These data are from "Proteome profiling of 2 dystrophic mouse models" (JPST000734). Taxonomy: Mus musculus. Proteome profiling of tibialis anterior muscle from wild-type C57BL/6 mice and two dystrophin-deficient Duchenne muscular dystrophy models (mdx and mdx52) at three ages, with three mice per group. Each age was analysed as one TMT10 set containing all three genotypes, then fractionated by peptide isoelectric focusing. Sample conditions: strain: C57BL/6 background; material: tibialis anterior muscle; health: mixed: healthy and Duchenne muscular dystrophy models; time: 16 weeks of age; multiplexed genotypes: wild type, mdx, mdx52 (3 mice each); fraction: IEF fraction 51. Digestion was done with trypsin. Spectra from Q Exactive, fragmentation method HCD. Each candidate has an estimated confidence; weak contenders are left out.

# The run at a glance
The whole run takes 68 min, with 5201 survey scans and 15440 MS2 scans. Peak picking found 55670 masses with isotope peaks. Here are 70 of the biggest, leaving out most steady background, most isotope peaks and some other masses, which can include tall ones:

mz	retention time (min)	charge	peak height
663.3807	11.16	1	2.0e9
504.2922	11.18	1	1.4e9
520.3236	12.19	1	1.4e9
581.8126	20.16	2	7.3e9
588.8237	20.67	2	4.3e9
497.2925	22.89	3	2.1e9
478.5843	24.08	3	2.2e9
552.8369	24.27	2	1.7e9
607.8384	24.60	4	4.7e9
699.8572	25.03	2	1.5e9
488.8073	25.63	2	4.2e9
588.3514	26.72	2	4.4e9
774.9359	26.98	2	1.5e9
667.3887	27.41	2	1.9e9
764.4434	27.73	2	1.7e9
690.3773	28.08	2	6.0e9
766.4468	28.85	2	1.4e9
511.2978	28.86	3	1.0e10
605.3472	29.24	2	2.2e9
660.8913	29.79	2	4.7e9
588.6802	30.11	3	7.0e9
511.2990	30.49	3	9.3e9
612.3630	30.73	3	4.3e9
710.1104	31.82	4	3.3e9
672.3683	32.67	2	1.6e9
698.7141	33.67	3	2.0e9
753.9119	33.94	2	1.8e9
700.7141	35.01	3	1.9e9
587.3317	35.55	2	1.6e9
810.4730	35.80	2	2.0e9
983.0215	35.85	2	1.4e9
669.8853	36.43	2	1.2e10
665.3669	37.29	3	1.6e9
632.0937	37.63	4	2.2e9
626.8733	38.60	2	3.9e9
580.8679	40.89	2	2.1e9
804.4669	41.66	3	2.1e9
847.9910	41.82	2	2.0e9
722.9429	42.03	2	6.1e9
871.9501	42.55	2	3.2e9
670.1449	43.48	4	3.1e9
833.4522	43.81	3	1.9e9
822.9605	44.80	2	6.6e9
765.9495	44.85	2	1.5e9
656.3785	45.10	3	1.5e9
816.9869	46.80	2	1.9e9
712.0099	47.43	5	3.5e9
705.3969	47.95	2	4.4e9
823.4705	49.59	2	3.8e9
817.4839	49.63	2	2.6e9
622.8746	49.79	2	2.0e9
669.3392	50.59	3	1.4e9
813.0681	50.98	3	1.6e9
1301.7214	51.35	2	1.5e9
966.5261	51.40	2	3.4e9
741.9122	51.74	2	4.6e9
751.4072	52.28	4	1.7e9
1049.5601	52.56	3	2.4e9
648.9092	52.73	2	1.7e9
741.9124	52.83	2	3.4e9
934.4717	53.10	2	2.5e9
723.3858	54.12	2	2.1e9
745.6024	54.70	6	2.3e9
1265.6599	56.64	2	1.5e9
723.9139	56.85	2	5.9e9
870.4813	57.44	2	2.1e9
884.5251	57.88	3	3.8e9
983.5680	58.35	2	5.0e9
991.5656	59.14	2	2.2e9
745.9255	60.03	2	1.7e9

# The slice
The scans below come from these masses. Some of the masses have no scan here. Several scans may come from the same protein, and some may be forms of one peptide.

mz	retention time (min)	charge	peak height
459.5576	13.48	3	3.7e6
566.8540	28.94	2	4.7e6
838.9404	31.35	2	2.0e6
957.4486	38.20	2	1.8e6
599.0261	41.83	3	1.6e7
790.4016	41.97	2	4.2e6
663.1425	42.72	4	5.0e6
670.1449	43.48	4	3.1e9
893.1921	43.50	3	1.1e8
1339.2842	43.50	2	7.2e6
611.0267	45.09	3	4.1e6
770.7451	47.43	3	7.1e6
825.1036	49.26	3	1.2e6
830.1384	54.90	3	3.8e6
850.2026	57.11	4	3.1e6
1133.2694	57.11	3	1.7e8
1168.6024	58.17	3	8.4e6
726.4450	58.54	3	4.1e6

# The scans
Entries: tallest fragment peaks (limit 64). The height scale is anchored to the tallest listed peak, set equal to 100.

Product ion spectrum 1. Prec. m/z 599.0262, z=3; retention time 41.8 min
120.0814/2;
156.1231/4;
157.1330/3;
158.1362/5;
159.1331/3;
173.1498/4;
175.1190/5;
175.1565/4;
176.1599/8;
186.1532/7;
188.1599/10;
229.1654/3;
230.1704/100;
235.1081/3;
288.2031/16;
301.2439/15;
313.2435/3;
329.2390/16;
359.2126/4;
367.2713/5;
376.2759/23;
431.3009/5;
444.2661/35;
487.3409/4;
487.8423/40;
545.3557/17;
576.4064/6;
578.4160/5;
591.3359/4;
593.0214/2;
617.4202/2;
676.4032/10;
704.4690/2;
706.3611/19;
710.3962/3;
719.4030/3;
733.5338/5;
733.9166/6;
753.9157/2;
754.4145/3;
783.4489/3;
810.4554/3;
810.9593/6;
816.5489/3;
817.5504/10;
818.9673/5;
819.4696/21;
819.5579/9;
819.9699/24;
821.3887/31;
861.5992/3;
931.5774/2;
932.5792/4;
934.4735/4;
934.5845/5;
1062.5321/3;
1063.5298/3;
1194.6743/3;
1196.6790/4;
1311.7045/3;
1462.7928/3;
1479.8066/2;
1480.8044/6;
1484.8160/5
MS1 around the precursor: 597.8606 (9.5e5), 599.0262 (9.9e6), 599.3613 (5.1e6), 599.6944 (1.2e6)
Annotated peaks: 120.0814 immonium F; 230.1704 intact tag; 301.2439 a(1); 329.2390 b(1); 367.2713 y(2)++; 376.2759 y(1); 431.3009 y(3)++; 444.2661 b(2); 487.8423 y(4)++; 545.3557 y(5)++; 591.3359 b(3); 593.0214 parent-H2O+++; 676.4032 y(7)++; 706.3611 b(4); 710.3962 b(8)++; 733.5338 y(2); 733.9166 y(8)++; 821.3887 b(5); 861.5992 y(3); 934.4735 b(6); 1062.5321 b(7); 1063.5298 b(7) isotope
Leading candidate: [TMT6plex]-VDFDDIQK[TMT6plex]K[TMT6plex]
Confidence in the match: 99%
From: Troponin T, fast skeletal muscle (Tnnt3, Q9QZ47)

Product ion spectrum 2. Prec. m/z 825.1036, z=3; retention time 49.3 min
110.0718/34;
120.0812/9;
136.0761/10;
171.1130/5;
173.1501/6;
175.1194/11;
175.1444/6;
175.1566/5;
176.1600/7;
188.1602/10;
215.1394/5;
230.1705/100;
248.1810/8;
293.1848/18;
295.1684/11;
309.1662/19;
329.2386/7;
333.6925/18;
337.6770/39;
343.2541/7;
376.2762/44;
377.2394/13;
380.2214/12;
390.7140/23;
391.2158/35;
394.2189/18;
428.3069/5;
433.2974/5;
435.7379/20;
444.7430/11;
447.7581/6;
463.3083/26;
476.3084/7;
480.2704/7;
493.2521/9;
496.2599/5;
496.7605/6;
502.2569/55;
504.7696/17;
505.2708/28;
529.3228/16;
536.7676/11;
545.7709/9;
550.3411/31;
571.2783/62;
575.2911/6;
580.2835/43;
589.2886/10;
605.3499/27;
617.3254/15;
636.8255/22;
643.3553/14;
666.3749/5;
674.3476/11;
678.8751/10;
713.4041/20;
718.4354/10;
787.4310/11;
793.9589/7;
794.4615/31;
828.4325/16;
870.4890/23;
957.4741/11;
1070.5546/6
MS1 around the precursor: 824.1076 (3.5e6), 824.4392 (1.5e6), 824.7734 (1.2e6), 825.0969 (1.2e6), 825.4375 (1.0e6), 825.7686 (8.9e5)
Annotated peaks: 110.0718 immonium H; 136.0761 immonium Y; 171.1130 internal GL; 215.1394 internal LT; 230.1705 intact tag; 309.1662 b(3)++; 337.6770 b(4)++; 376.2762 y(1); 394.2189 b(5)++; 435.7379 b(6)-H2O++; 444.7430 b(6)++; 463.3083 y(2); 480.2704 b(2); 493.2521 b(7)-H2O++; 502.2569 b(7)++; 536.7676 b(8)-H2O++; 545.7709 b(8)++; 550.3411 y(3); 580.2835 b(9)-H2O++; 589.2886 b(9)++; 617.3254 b(3); 636.8255 b(10)-H2O++; 674.3476 b(4); 713.4041 y(4); 787.4310 b(5); 828.4325 y(5); 957.4741 y(6); 1070.5546 y(7)
Leading candidate: [TMT6plex]-YSHGLTDSSLLLEDYSSK[TMT6plex]
Confidence in the match: 99%
From: Myomesin-1 (Myom1, Q62234)

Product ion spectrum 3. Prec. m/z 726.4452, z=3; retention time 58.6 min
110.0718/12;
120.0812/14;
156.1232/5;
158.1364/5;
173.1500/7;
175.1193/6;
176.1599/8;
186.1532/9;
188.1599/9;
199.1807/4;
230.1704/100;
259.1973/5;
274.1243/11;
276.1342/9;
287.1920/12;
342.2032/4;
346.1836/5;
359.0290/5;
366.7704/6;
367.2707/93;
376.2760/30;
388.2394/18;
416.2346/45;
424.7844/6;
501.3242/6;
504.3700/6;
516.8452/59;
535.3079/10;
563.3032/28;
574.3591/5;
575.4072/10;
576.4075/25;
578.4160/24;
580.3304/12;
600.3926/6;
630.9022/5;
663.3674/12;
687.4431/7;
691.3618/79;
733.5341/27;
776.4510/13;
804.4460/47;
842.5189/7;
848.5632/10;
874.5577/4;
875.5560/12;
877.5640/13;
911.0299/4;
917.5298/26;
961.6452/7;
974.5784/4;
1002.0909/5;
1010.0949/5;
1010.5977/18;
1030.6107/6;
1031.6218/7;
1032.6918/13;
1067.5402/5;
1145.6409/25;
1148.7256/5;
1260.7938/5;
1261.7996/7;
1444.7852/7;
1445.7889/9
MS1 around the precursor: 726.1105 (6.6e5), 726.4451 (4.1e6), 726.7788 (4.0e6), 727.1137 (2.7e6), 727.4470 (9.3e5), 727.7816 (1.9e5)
Annotated peaks: 120.0812 immonium F; 230.1704 intact tag; 342.2032 internal LLD; 376.2760 y(1); 516.8452 y(5)++; 574.3591 y(6)++; 600.3926 internal LEK[TMT6plex]; 630.9022 y(7)++; 687.4431 y(8)++; 804.4460 b(5); 874.5577 y(11)++; 917.5298 b(6); 1030.6107 b(7); 1031.6218 b(7) isotope; 1032.6918 y(5); 1145.6409 b(8); 1260.7938 y(7); 1261.7996 y(7) isotope
Leading candidate: [TMT6plex]-SP[Oxidation]RFALLDLEK[TMT6plex]GK[TMT6plex]
Confidence in the match: 30%
From: Myomesin-3 (Myom3, A2ABU4), if the peptide is right

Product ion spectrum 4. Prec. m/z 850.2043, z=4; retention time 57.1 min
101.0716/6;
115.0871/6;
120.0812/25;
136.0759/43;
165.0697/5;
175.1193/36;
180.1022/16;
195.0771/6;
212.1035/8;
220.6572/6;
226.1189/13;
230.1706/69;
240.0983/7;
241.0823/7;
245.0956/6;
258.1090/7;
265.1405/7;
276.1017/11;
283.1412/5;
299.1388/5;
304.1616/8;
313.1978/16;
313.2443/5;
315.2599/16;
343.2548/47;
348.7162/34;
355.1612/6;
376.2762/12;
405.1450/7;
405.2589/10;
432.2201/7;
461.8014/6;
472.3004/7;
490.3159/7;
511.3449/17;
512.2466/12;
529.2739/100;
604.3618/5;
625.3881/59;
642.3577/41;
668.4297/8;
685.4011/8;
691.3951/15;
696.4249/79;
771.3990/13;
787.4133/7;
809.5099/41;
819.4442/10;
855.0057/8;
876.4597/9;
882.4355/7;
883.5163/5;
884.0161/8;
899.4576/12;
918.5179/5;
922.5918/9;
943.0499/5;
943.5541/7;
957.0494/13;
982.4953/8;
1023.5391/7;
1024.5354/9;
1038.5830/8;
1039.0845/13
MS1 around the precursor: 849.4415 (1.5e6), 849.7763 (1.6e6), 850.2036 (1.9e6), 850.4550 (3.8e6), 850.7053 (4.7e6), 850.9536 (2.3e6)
Annotated peaks: 101.0716 immonium Q; 120.0812 immonium F; 136.0759 immonium Y; 175.1193 y(1); 226.1189 internal PQ; 230.1706 intact tag; 240.0983 internal QE-H2O; 258.1090 internal QE; 265.1405 y(4)++; 276.1017 internal M[Oxidation]Q; 283.1412 internal PAN; 304.1616 y(2); 315.2599 a(1); 343.2548 b(1); 355.1612 internal PQE; 405.1450 internal M[Oxidation]QE; 432.2201 y(3); 511.3449 b(3); 512.2466 y(4)-NH3; 529.2739 y(4); 625.3881 b(4); 642.3577 y(5); 668.4297 a(5); 696.4249 b(5); 771.3990 y(6); 809.5099 b(6); 855.0057 b(12)++; 882.4355 y(7)-NH3; 883.5163 b(13)++; 884.0161 b(13)++ isotope; 899.4576 y(7); 922.5918 b(7); 957.0494 b(14)++; 982.4953 y(8)-CH4SO; 1038.5830 b(15)++; 1039.0845 b(15)++ isotope
Leading candidate: [TMT6plex]-LPANALLGEENK[TMT6plex]GFYYLM[Oxidation]QELPQER
Confidence in the match: 99%
From: Long-chain specific acyl-CoA dehydrogenase, mitochondrial (Acadl, P51174)

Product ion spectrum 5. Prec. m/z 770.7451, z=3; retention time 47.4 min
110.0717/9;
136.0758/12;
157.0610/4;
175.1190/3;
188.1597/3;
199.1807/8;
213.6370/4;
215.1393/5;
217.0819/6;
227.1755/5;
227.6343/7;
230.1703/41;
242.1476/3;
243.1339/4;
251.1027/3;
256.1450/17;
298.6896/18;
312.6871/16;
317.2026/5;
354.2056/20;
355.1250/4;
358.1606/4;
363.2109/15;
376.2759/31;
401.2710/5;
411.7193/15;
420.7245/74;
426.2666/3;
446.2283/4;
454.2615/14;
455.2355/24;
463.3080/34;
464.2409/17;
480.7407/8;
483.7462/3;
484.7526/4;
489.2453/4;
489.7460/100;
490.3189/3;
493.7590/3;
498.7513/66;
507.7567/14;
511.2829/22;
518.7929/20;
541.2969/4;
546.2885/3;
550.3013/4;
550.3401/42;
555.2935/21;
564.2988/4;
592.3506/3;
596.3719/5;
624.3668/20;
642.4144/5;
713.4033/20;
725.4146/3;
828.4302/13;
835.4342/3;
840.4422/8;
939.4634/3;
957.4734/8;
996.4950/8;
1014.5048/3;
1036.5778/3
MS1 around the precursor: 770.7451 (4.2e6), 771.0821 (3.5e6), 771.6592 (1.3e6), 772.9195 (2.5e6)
Against scan 2, this peptide measures about 163.08 Da lighter. Recurring here: scan 2's y(1), y(2), y(3), y(4), y(5) and y(6). Shifted by that mass, divided by the ion's charge: scan 2's b(2) to 317.2026 (b(1) here), b(3) to 454.2615 (b(2) here), b(3)++ to 227.6343 (b(2)++ here), b(4) to 511.2829 (b(3) here), b(4)++ to 256.1450 (b(3)++ here).
Annotated peaks: 110.0717 immonium H; 136.0758 immonium Y; 199.1807 internal LL-CO; 215.1393 internal LT; 217.0819 internal TD; 227.1755 internal LL; 227.6343 b(2)++; 230.1703 intact tag; 243.1339 internal LE; 251.1027 internal YS; 256.1450 b(3)++; 312.6871 b(4)++; 317.2026 b(1); 354.2056 b(5)-H2O++; 358.1606 internal LED; 363.2109 b(5)++; 376.2759 y(1); 411.7193 b(6)-H2O++; 420.7245 b(6)++; 426.2666 a(2); 454.2615 b(2); 455.2355 b(7)-H2O++; 463.3080 y(2); 464.2409 b(7)++; 498.7513 b(8)-H2O++; 507.7567 b(8)++; 511.2829 b(3); 550.3401 y(3); 555.2935 b(9)-H2O++; 564.2988 b(9)++; 596.3719 a(4); 624.3668 b(4); 713.4033 y(4); 725.4146 b(5); 828.4302 y(5); 840.4422 b(6); 939.4634 y(6)-H2O; 957.4734 y(6); 996.4950 b(8)-H2O; 1014.5048 b(8)
Leading candidate: [TMT6plex]-SHGLTDSSLLLEDYSSK[TMT6plex]
Confidence in the match: 99%
From: Myomesin-1 (Myom1, Q62234)

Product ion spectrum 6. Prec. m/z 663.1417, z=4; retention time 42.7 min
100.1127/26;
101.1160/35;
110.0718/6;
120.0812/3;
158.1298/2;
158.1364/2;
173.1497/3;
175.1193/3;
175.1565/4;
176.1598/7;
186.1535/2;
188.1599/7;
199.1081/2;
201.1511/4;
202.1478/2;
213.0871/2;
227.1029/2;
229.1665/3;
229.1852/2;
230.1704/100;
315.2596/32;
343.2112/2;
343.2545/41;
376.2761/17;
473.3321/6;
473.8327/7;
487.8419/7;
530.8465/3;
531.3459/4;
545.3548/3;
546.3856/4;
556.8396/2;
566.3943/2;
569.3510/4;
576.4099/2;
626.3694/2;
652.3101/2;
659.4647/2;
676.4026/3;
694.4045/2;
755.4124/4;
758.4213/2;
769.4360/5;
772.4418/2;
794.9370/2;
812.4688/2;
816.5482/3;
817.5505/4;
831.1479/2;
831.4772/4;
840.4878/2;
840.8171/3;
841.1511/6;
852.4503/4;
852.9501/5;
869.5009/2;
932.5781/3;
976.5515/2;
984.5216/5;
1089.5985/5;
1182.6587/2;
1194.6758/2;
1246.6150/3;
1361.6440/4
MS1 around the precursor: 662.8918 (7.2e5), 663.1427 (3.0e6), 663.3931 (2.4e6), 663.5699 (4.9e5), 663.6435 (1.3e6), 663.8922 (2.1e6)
Annotated peaks: 120.0812 immonium F; 230.1704 intact tag; 315.2596 a(1); 343.2545 b(1); 376.2761 y(1); 487.8419 y(4)++; 545.3548 y(5)++; 556.8396 b(6)++; 569.3510 b(3); 626.3694 b(4); 676.4026 y(7)++; 694.4045 y(12)+++; 755.4124 b(5); 769.4360 y(9)++
Leading candidate: [TMT6plex]-IPEGEK[TMT6plex]ADFDDIQK[TMT6plex]K[TMT6plex]
Confidence in the match: 75%

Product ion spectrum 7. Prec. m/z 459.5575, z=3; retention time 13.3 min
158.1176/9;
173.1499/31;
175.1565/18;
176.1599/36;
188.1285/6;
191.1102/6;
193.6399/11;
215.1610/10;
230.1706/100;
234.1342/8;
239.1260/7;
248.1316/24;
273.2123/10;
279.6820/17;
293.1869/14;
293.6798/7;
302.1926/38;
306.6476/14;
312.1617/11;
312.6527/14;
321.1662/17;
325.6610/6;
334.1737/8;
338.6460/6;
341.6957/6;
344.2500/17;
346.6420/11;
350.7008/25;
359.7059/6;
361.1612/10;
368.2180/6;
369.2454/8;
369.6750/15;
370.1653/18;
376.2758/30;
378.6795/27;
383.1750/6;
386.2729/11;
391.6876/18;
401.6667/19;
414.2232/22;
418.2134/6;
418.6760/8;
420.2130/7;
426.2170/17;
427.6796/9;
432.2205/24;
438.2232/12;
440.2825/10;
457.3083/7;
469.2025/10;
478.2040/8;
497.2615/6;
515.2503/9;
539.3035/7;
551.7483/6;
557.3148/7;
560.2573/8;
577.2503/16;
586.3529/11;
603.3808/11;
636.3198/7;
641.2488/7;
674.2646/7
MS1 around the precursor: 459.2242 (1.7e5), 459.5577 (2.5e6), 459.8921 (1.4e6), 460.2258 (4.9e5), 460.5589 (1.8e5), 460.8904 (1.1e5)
Annotated peaks: 193.6399 b(1)++; 230.1706 intact tag; 293.6798 b(3)++; 306.6476 y(3)-CH4SO++; 338.6460 y(3)++; 376.2758 y(1); 386.2729 b(1); 418.6760 b(5)-H2O++; 427.6796 b(5)++; 438.2232 parent-CH4SO+++; 440.2825 b(2)-NH3; 457.3083 b(2); 586.3529 b(3)
Leading candidate: [TMT6plex]-RAEDDM[Oxidation]K[TMT6plex] with a calcium ion in place of two protons (+37.947 Da); the site is not settled
Confidence in the match: 40%
From: Troponin T, fast skeletal muscle (Tnnt3, Q9QZ47), if the peptide is right

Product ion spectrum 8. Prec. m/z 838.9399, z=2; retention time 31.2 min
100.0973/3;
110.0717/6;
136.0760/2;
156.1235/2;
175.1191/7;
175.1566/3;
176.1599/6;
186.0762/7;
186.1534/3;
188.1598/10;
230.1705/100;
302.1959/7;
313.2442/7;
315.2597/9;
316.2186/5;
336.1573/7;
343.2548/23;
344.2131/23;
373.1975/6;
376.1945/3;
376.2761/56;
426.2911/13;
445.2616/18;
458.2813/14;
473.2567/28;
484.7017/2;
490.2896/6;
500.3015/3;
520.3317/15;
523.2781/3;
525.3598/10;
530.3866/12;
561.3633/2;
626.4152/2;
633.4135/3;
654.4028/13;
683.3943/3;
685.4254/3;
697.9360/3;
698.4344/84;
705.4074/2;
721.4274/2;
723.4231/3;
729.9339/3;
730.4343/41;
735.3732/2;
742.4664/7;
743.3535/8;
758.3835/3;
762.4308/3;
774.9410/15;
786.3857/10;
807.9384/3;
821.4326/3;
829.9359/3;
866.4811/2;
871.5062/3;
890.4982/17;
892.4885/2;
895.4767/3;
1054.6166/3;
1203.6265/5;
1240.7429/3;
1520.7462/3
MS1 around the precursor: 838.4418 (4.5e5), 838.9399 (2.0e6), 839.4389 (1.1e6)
Annotated peaks: 230.1705 intact tag; 316.2186 a(1); 344.2131 b(1); 376.2761 y(1); 445.2616 a(2); 473.2567 b(2); 520.3317 y(3); 633.4135 y(4); 786.3857 b(5); 829.9359 parent-NH3++; 890.4982 y(6); 1203.6265 y(9)
Leading candidate: [TMT6plex]-NEPSEPC[Carbamidomethyl]IGSK[TMT6plex] isolated at M+1
Confidence in the match: 99%
From: Nuclear receptor-binding factor 2 (Nrbf2, Q8VCQ3)

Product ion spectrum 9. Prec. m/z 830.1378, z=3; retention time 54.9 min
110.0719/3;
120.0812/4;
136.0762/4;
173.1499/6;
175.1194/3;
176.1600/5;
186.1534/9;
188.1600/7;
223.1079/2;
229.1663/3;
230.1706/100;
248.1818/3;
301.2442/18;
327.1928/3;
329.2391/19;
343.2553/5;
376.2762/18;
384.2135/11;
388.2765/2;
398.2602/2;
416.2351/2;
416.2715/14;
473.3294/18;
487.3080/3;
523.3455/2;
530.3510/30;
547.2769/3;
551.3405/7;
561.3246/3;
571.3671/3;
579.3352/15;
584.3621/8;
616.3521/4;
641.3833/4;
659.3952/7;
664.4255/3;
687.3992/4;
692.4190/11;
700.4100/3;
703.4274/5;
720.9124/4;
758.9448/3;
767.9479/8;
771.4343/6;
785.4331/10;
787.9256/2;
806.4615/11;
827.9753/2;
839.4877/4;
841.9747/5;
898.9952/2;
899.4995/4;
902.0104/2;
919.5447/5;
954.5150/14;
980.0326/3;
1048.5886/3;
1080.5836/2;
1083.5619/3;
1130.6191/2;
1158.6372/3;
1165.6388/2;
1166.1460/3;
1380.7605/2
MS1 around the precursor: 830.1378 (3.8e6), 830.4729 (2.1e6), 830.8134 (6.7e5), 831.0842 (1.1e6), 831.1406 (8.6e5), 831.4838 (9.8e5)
Annotated peaks: 120.0812 immonium F; 136.0762 immonium Y; 230.1706 intact tag; 301.2442 a(1); 329.2391 b(1); 376.2762 y(1); 388.2765 a(2); 398.2602 b(2)-H2O; 416.2715 b(2); 473.3294 y(2); 487.3080 internal EK[TMT6plex]; 530.3510 y(3); 551.3405 a(3); 561.3246 b(3)-H2O; 579.3352 b(3); 616.3521 internal EK[TMT6plex]E; 641.3833 y(4)-H2O; 659.3952 y(4); 664.4255 a(4); 692.4190 b(4); 703.4274 y(8)++; 720.9124 b(8)++; 758.9448 y(9)-H2O++; 767.9479 y(9)++; 785.4331 b(9)++; 806.4615 y(5); 839.4877 b(5); 841.9747 b(10)++; 898.9952 y(11)++; 899.4995 y(11)++ isotope; 919.5447 y(6); 954.5150 b(6); 980.0326 b(12)++; 1048.5886 y(7); 1080.5836 y(14)++; 1083.5619 b(7)
Leading candidate: [TMT6plex]-VSYIFN[Deamidated]EK[TMT6plex]EIFEGPK[TMT6plex]
Confidence in the match: 99%
From: Myomesin-1 (Myom1, Q62234)

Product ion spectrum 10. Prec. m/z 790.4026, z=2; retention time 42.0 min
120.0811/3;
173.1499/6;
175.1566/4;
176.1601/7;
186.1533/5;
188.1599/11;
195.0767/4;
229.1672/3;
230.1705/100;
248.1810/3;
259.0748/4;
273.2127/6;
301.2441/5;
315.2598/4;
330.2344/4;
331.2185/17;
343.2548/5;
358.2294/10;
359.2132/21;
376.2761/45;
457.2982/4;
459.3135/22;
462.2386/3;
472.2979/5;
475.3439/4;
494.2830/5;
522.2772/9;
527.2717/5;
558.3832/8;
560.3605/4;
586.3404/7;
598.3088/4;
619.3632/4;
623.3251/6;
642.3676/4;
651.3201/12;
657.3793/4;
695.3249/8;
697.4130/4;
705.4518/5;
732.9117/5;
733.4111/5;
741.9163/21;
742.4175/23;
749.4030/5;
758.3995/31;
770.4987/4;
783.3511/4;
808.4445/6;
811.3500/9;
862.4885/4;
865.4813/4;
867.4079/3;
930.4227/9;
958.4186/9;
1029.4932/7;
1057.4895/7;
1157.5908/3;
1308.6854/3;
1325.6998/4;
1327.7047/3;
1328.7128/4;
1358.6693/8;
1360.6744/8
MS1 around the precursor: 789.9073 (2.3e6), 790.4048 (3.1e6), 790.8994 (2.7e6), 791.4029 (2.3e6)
Annotated peaks: 120.0811 immonium F; 230.1705 intact tag; 331.2185 a(1); 359.2132 b(1); 376.2761 y(1); 459.3135 y(2)-CH4SO; 494.2830 a(2); 522.2772 b(2); 558.3832 y(3)-CH4SO; 623.3251 a(3); 651.3201 b(3); 705.4518 y(4)-CH4SO; 758.3995 parent-CH4SO++; 783.3511 a(4); 811.3500 b(4); 865.4813 y(5)-CH4SO; 930.4227 a(5); 958.4186 b(5); 1029.4932 a(6); 1057.4895 b(6); 1157.5908 y(7)-CH4SO
Leading candidate: [TMT6plex]-EYEC[Carbamidomethyl]FVM[Oxidation]K[TMT6plex]
Confidence in the match: 99%
From: Beta-taxilin (Txlnb, Q8VBT1)

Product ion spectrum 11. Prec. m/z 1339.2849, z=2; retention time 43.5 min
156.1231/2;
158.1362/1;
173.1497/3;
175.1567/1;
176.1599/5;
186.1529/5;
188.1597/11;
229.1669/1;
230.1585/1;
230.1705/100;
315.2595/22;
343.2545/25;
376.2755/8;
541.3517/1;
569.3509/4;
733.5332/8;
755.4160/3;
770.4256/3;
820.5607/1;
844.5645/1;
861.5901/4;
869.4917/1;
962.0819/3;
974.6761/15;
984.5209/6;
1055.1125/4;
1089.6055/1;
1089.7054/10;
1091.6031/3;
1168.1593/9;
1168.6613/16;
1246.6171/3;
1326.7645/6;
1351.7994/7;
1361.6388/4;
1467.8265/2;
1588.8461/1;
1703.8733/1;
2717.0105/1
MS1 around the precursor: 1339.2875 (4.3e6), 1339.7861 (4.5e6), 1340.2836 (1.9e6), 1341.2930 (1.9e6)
Compared with scan 1, this peptide measures about 882.50 Da heavier. Shared peaks include that scan's y(1), y(2) and y(3). Moved by the same mass: that scan's b(2) to 1326.7645 (b(8) here), b(4) to 1588.8461 (b(10) here), b(5) to 1703.8733 (b(11) here).
Annotated peaks: 230.1705 intact tag; 315.2595 a(1); 343.2545 b(1); 376.2755 y(1); 541.3517 a(3); 569.3509 b(3); 733.5332 y(2); 755.4160 b(5); 770.4256 internal PEGEK[TMT6plex]; 844.5645 y(3)-NH3; 861.5901 y(3); 869.4917 internal PEGEK[TMT6plex]V; 962.0819 y(10)++; 974.6761 y(4); 1055.1125 y(12)++; 1089.7054 y(5); 1168.1593 y(14)++; 1168.6613 y(14)++ isotope; 1326.7645 b(8); 1351.7994 y(7); 1588.8461 b(10); 1703.8733 b(11)
Leading candidate: [TMT6plex]-IPEGEK[TMT6plex]VDFDDIQK[TMT6plex]K[TMT6plex]
Confidence in the match: 99%
From: Troponin T, fast skeletal muscle (Tnnt3, Q9QZ47)

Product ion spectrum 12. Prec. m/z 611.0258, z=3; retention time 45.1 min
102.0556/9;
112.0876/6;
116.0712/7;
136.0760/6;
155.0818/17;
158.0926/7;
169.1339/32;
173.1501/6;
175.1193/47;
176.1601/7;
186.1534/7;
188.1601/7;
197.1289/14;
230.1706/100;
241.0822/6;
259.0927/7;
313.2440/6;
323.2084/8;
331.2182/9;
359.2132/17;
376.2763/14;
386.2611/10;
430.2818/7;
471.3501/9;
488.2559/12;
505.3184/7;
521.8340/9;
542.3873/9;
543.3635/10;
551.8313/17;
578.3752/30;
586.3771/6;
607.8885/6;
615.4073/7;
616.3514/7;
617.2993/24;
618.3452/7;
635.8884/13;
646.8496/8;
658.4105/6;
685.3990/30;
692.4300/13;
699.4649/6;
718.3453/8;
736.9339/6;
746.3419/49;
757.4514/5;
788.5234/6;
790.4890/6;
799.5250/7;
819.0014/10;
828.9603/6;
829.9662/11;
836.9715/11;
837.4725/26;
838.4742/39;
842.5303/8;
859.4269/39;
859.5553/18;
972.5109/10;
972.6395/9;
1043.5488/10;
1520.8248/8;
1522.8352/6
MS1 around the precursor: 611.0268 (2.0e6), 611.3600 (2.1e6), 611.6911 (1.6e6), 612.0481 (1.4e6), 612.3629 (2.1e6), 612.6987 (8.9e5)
Annotated peaks: 102.0556 immonium E; 112.0876 immonium R-NH3; 158.0926 y(1)-NH3; 175.1193 y(1); 230.1706 intact tag; 331.2182 a(1); 359.2132 b(1); 430.2818 y(5)++; 488.2559 b(2); 542.3873 internal ALK[TMT6plex]; 543.3635 y(7)++; 607.8885 y(8)++; 617.2993 b(3); 658.4105 y(3)-NH3; 718.3453 a(4); 736.9339 y(10)++; 746.3419 b(4); 757.4514 b(9)++; 788.5234 y(4); 842.5303 y(5)-NH3; 859.4269 b(5); 859.5553 y(5); 972.5109 b(6); 972.6395 y(6); 1043.5488 b(7)
Leading candidate: [TMT6plex]-EEEELIALK[TMT6plex]E[Methyl]R
Confidence in the match: 90%
From: Troponin T, fast skeletal muscle (Tnnt3, Q9QZ47)

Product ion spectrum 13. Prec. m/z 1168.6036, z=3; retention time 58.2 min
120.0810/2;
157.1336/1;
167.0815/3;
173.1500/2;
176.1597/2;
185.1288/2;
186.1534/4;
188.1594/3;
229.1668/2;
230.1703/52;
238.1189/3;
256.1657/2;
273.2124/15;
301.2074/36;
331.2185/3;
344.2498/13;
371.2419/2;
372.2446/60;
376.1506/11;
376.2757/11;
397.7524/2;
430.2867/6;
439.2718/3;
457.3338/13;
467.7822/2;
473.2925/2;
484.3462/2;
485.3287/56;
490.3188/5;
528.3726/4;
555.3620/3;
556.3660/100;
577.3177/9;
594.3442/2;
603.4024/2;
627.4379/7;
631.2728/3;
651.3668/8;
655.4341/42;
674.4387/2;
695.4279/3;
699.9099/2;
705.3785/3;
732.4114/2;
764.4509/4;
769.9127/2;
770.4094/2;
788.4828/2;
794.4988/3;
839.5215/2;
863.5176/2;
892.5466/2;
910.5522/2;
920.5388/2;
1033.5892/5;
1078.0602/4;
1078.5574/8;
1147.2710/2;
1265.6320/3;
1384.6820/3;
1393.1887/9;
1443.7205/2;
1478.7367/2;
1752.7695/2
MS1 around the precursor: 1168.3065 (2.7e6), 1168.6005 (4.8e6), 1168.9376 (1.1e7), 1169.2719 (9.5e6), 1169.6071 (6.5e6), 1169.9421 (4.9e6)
Annotated peaks: 120.0810 immonium F; 157.1336 internal AI-CO; 185.1288 internal AI; 230.1703 intact tag; 256.1657 internal AIA; 273.2124 a(1); 301.2074 b(1); 344.2498 a(2); 372.2446 b(2); 376.1506 internal PYD; 376.2757 y(1); 457.3338 a(3); 485.3287 b(3); 528.3726 a(4); 556.3660 b(4); 577.3177 y(2)-NH3; 594.3442 y(2); 627.4379 a(5); 631.2728 internal PSAPYD; 651.3668 y(3); 655.4341 b(5); 764.4509 y(4); 839.5215 b(7); 863.5176 y(5); 892.5466 b(8)-H2O; 910.5522 b(8); 1033.5892 y(7)-CH4SO; 1147.2710 parent-CH4SO+++
Leading candidate: [TMT6plex]-AAIAVPSAPYDITC[Carbamidomethyl]LESFRDSM[Oxidation]VLGW[Dioxidation]K[TMT6plex]
Confidence in the match: 35%
From: a variant or close relative of Myomesin-1 (Myom1, Q62234), if the peptide is right

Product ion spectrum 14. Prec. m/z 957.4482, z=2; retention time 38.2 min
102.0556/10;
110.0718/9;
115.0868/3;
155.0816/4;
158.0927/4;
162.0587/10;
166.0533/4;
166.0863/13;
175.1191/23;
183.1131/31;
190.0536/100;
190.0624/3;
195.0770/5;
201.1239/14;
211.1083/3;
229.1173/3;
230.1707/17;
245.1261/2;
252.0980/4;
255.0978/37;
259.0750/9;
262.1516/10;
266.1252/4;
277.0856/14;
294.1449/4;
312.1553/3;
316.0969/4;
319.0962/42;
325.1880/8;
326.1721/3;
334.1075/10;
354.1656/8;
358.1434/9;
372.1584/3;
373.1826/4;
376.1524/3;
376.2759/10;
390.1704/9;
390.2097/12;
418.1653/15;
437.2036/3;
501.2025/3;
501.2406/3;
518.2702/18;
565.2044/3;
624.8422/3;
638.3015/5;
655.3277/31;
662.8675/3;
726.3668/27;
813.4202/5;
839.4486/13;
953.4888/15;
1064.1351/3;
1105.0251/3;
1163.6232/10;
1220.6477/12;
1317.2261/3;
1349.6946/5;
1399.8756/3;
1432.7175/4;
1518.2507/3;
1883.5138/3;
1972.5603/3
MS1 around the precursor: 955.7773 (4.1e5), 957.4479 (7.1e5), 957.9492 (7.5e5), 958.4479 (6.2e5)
Annotated peaks: 102.0556 immonium E; 110.0718 immonium H; 155.0816 internal GP; 158.0927 y(1)-NH3; 162.0587 a(1); 175.1191 y(1); 190.0536 b(1); 201.1239 internal EV-CO; 211.1083 internal EV-H2O; 229.1173 internal EV; 245.1261 y(2)-NH3; 255.0978 b(2)-CH4SO; 259.0750 internal M[Oxidation]E-H2O; 262.1516 y(2); 266.1252 internal HQ; 277.0856 internal M[Oxidation]E; 316.0969 internal M[Oxidation]EG-H2O; 319.0962 b(2); 325.1880 internal PLN; 334.1075 internal M[Oxidation]EG; 354.1656 b(3)-CH4SO; 358.1434 internal EVM[Oxidation]-H2O; 373.1826 y(3)-NH3; 376.1524 internal EVM[Oxidation]; 390.1704 a(3); 390.2097 y(3); 418.1653 b(3); 501.2025 b(4)-CH4SO; 501.2406 y(4)-NH3; 518.2702 y(4); 565.2044 b(4); 638.3015 y(5)-NH3; 655.3277 y(5); 726.3668 y(6); 839.4486 y(7); 953.4888 y(8); 1163.6232 y(10); 1220.6477 y(11); 1349.6946 y(12)
Leading candidate: [Acetyl]-M[Oxidation]EVM[Oxidation]EGPLNLAHQQSR
Confidence in the match: 99%
From: Nuclear receptor-binding factor 2 (Nrbf2, Q8VCQ3)

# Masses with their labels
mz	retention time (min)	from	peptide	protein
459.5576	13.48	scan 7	[TMT6plex]-RAEDDM[Oxidation]K[TMT6plex] with a calcium ion in place of two protons (+37.947 Da); the site is not settled (only a guess)	Tnnt3, if the peptide is right
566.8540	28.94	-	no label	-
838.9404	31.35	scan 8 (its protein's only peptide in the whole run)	[TMT6plex]-NEPSEPC[Carbamidomethyl]IGSK[TMT6plex] isolated at M+1	Nrbf2 (rests on one peptide)
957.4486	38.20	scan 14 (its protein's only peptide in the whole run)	[Acetyl]-M[Oxidation]EVM[Oxidation]EGPLNLAHQQSR	Nrbf2 (rests on one peptide)
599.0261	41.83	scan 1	[TMT6plex]-VDFDDIQK[TMT6plex]K[TMT6plex]	Tnnt3
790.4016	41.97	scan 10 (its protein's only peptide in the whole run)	[TMT6plex]-EYEC[Carbamidomethyl]FVM[Oxidation]K[TMT6plex]	Txlnb (rests on one peptide)
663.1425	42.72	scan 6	[TMT6plex]-IPEGEK[TMT6plex]ADFDDIQK[TMT6plex]K[TMT6plex] (uncertain)	-
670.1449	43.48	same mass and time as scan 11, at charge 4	[TMT6plex]-IPEGEK[TMT6plex]VDFDDIQK[TMT6plex]K[TMT6plex]	Tnnt3
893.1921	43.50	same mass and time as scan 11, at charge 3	[TMT6plex]-IPEGEK[TMT6plex]VDFDDIQK[TMT6plex]K[TMT6plex]	Tnnt3
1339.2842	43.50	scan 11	[TMT6plex]-IPEGEK[TMT6plex]VDFDDIQK[TMT6plex]K[TMT6plex]	Tnnt3
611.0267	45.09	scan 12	[TMT6plex]-EEEELIALK[TMT6plex]E[Methyl]R	Tnnt3
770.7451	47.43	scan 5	[TMT6plex]-SHGLTDSSLLLEDYSSK[TMT6plex]	Myom1
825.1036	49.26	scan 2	[TMT6plex]-YSHGLTDSSLLLEDYSSK[TMT6plex]	Myom1
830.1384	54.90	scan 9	[TMT6plex]-VSYIFN[Deamidated]EK[TMT6plex]EIFEGPK[TMT6plex]	Myom1
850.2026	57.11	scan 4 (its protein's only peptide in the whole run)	[TMT6plex]-LPANALLGEENK[TMT6plex]GFYYLM[Oxidation]QELPQER	Acadl (rests on one peptide)
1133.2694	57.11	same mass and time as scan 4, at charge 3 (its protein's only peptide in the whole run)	[TMT6plex]-LPANALLGEENK[TMT6plex]GFYYLM[Oxidation]QELPQER	Acadl (rests on one peptide)
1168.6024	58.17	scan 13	[TMT6plex]-AAIAVPSAPYDITC[Carbamidomethyl]LESFRDSM[Oxidation]VLGW[Dioxidation]K[TMT6plex] (only a guess)	a variant or close relative of Myom1, if the peptide is right
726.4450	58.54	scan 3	[TMT6plex]-SP[Oxidation]RFALLDLEK[TMT6plex]GK[TMT6plex] (only a guess)	Myom3, if the peptide is right

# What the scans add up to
- Scans 1, 11 and 12: 3 peptides of Troponin T, fast skeletal muscle (Tnnt3, Q9QZ47). These scans cover residues 62-76 and 99-109 of its 272 residues. Scan 7 may belong here too.
- Scans 2, 5 and 9: 3 peptides of Myomesin-1 (Myom1, Q62234). These scans cover residues 105-122 and 1257-1271 of its 1667 residues. Scan 13 may belong here too.
- Scans 8 and 14: 2 peptides of Nuclear receptor-binding factor 2 (Nrbf2, Q8VCQ3). These scans cover residues 1-16 and 149-159 of its 287 residues.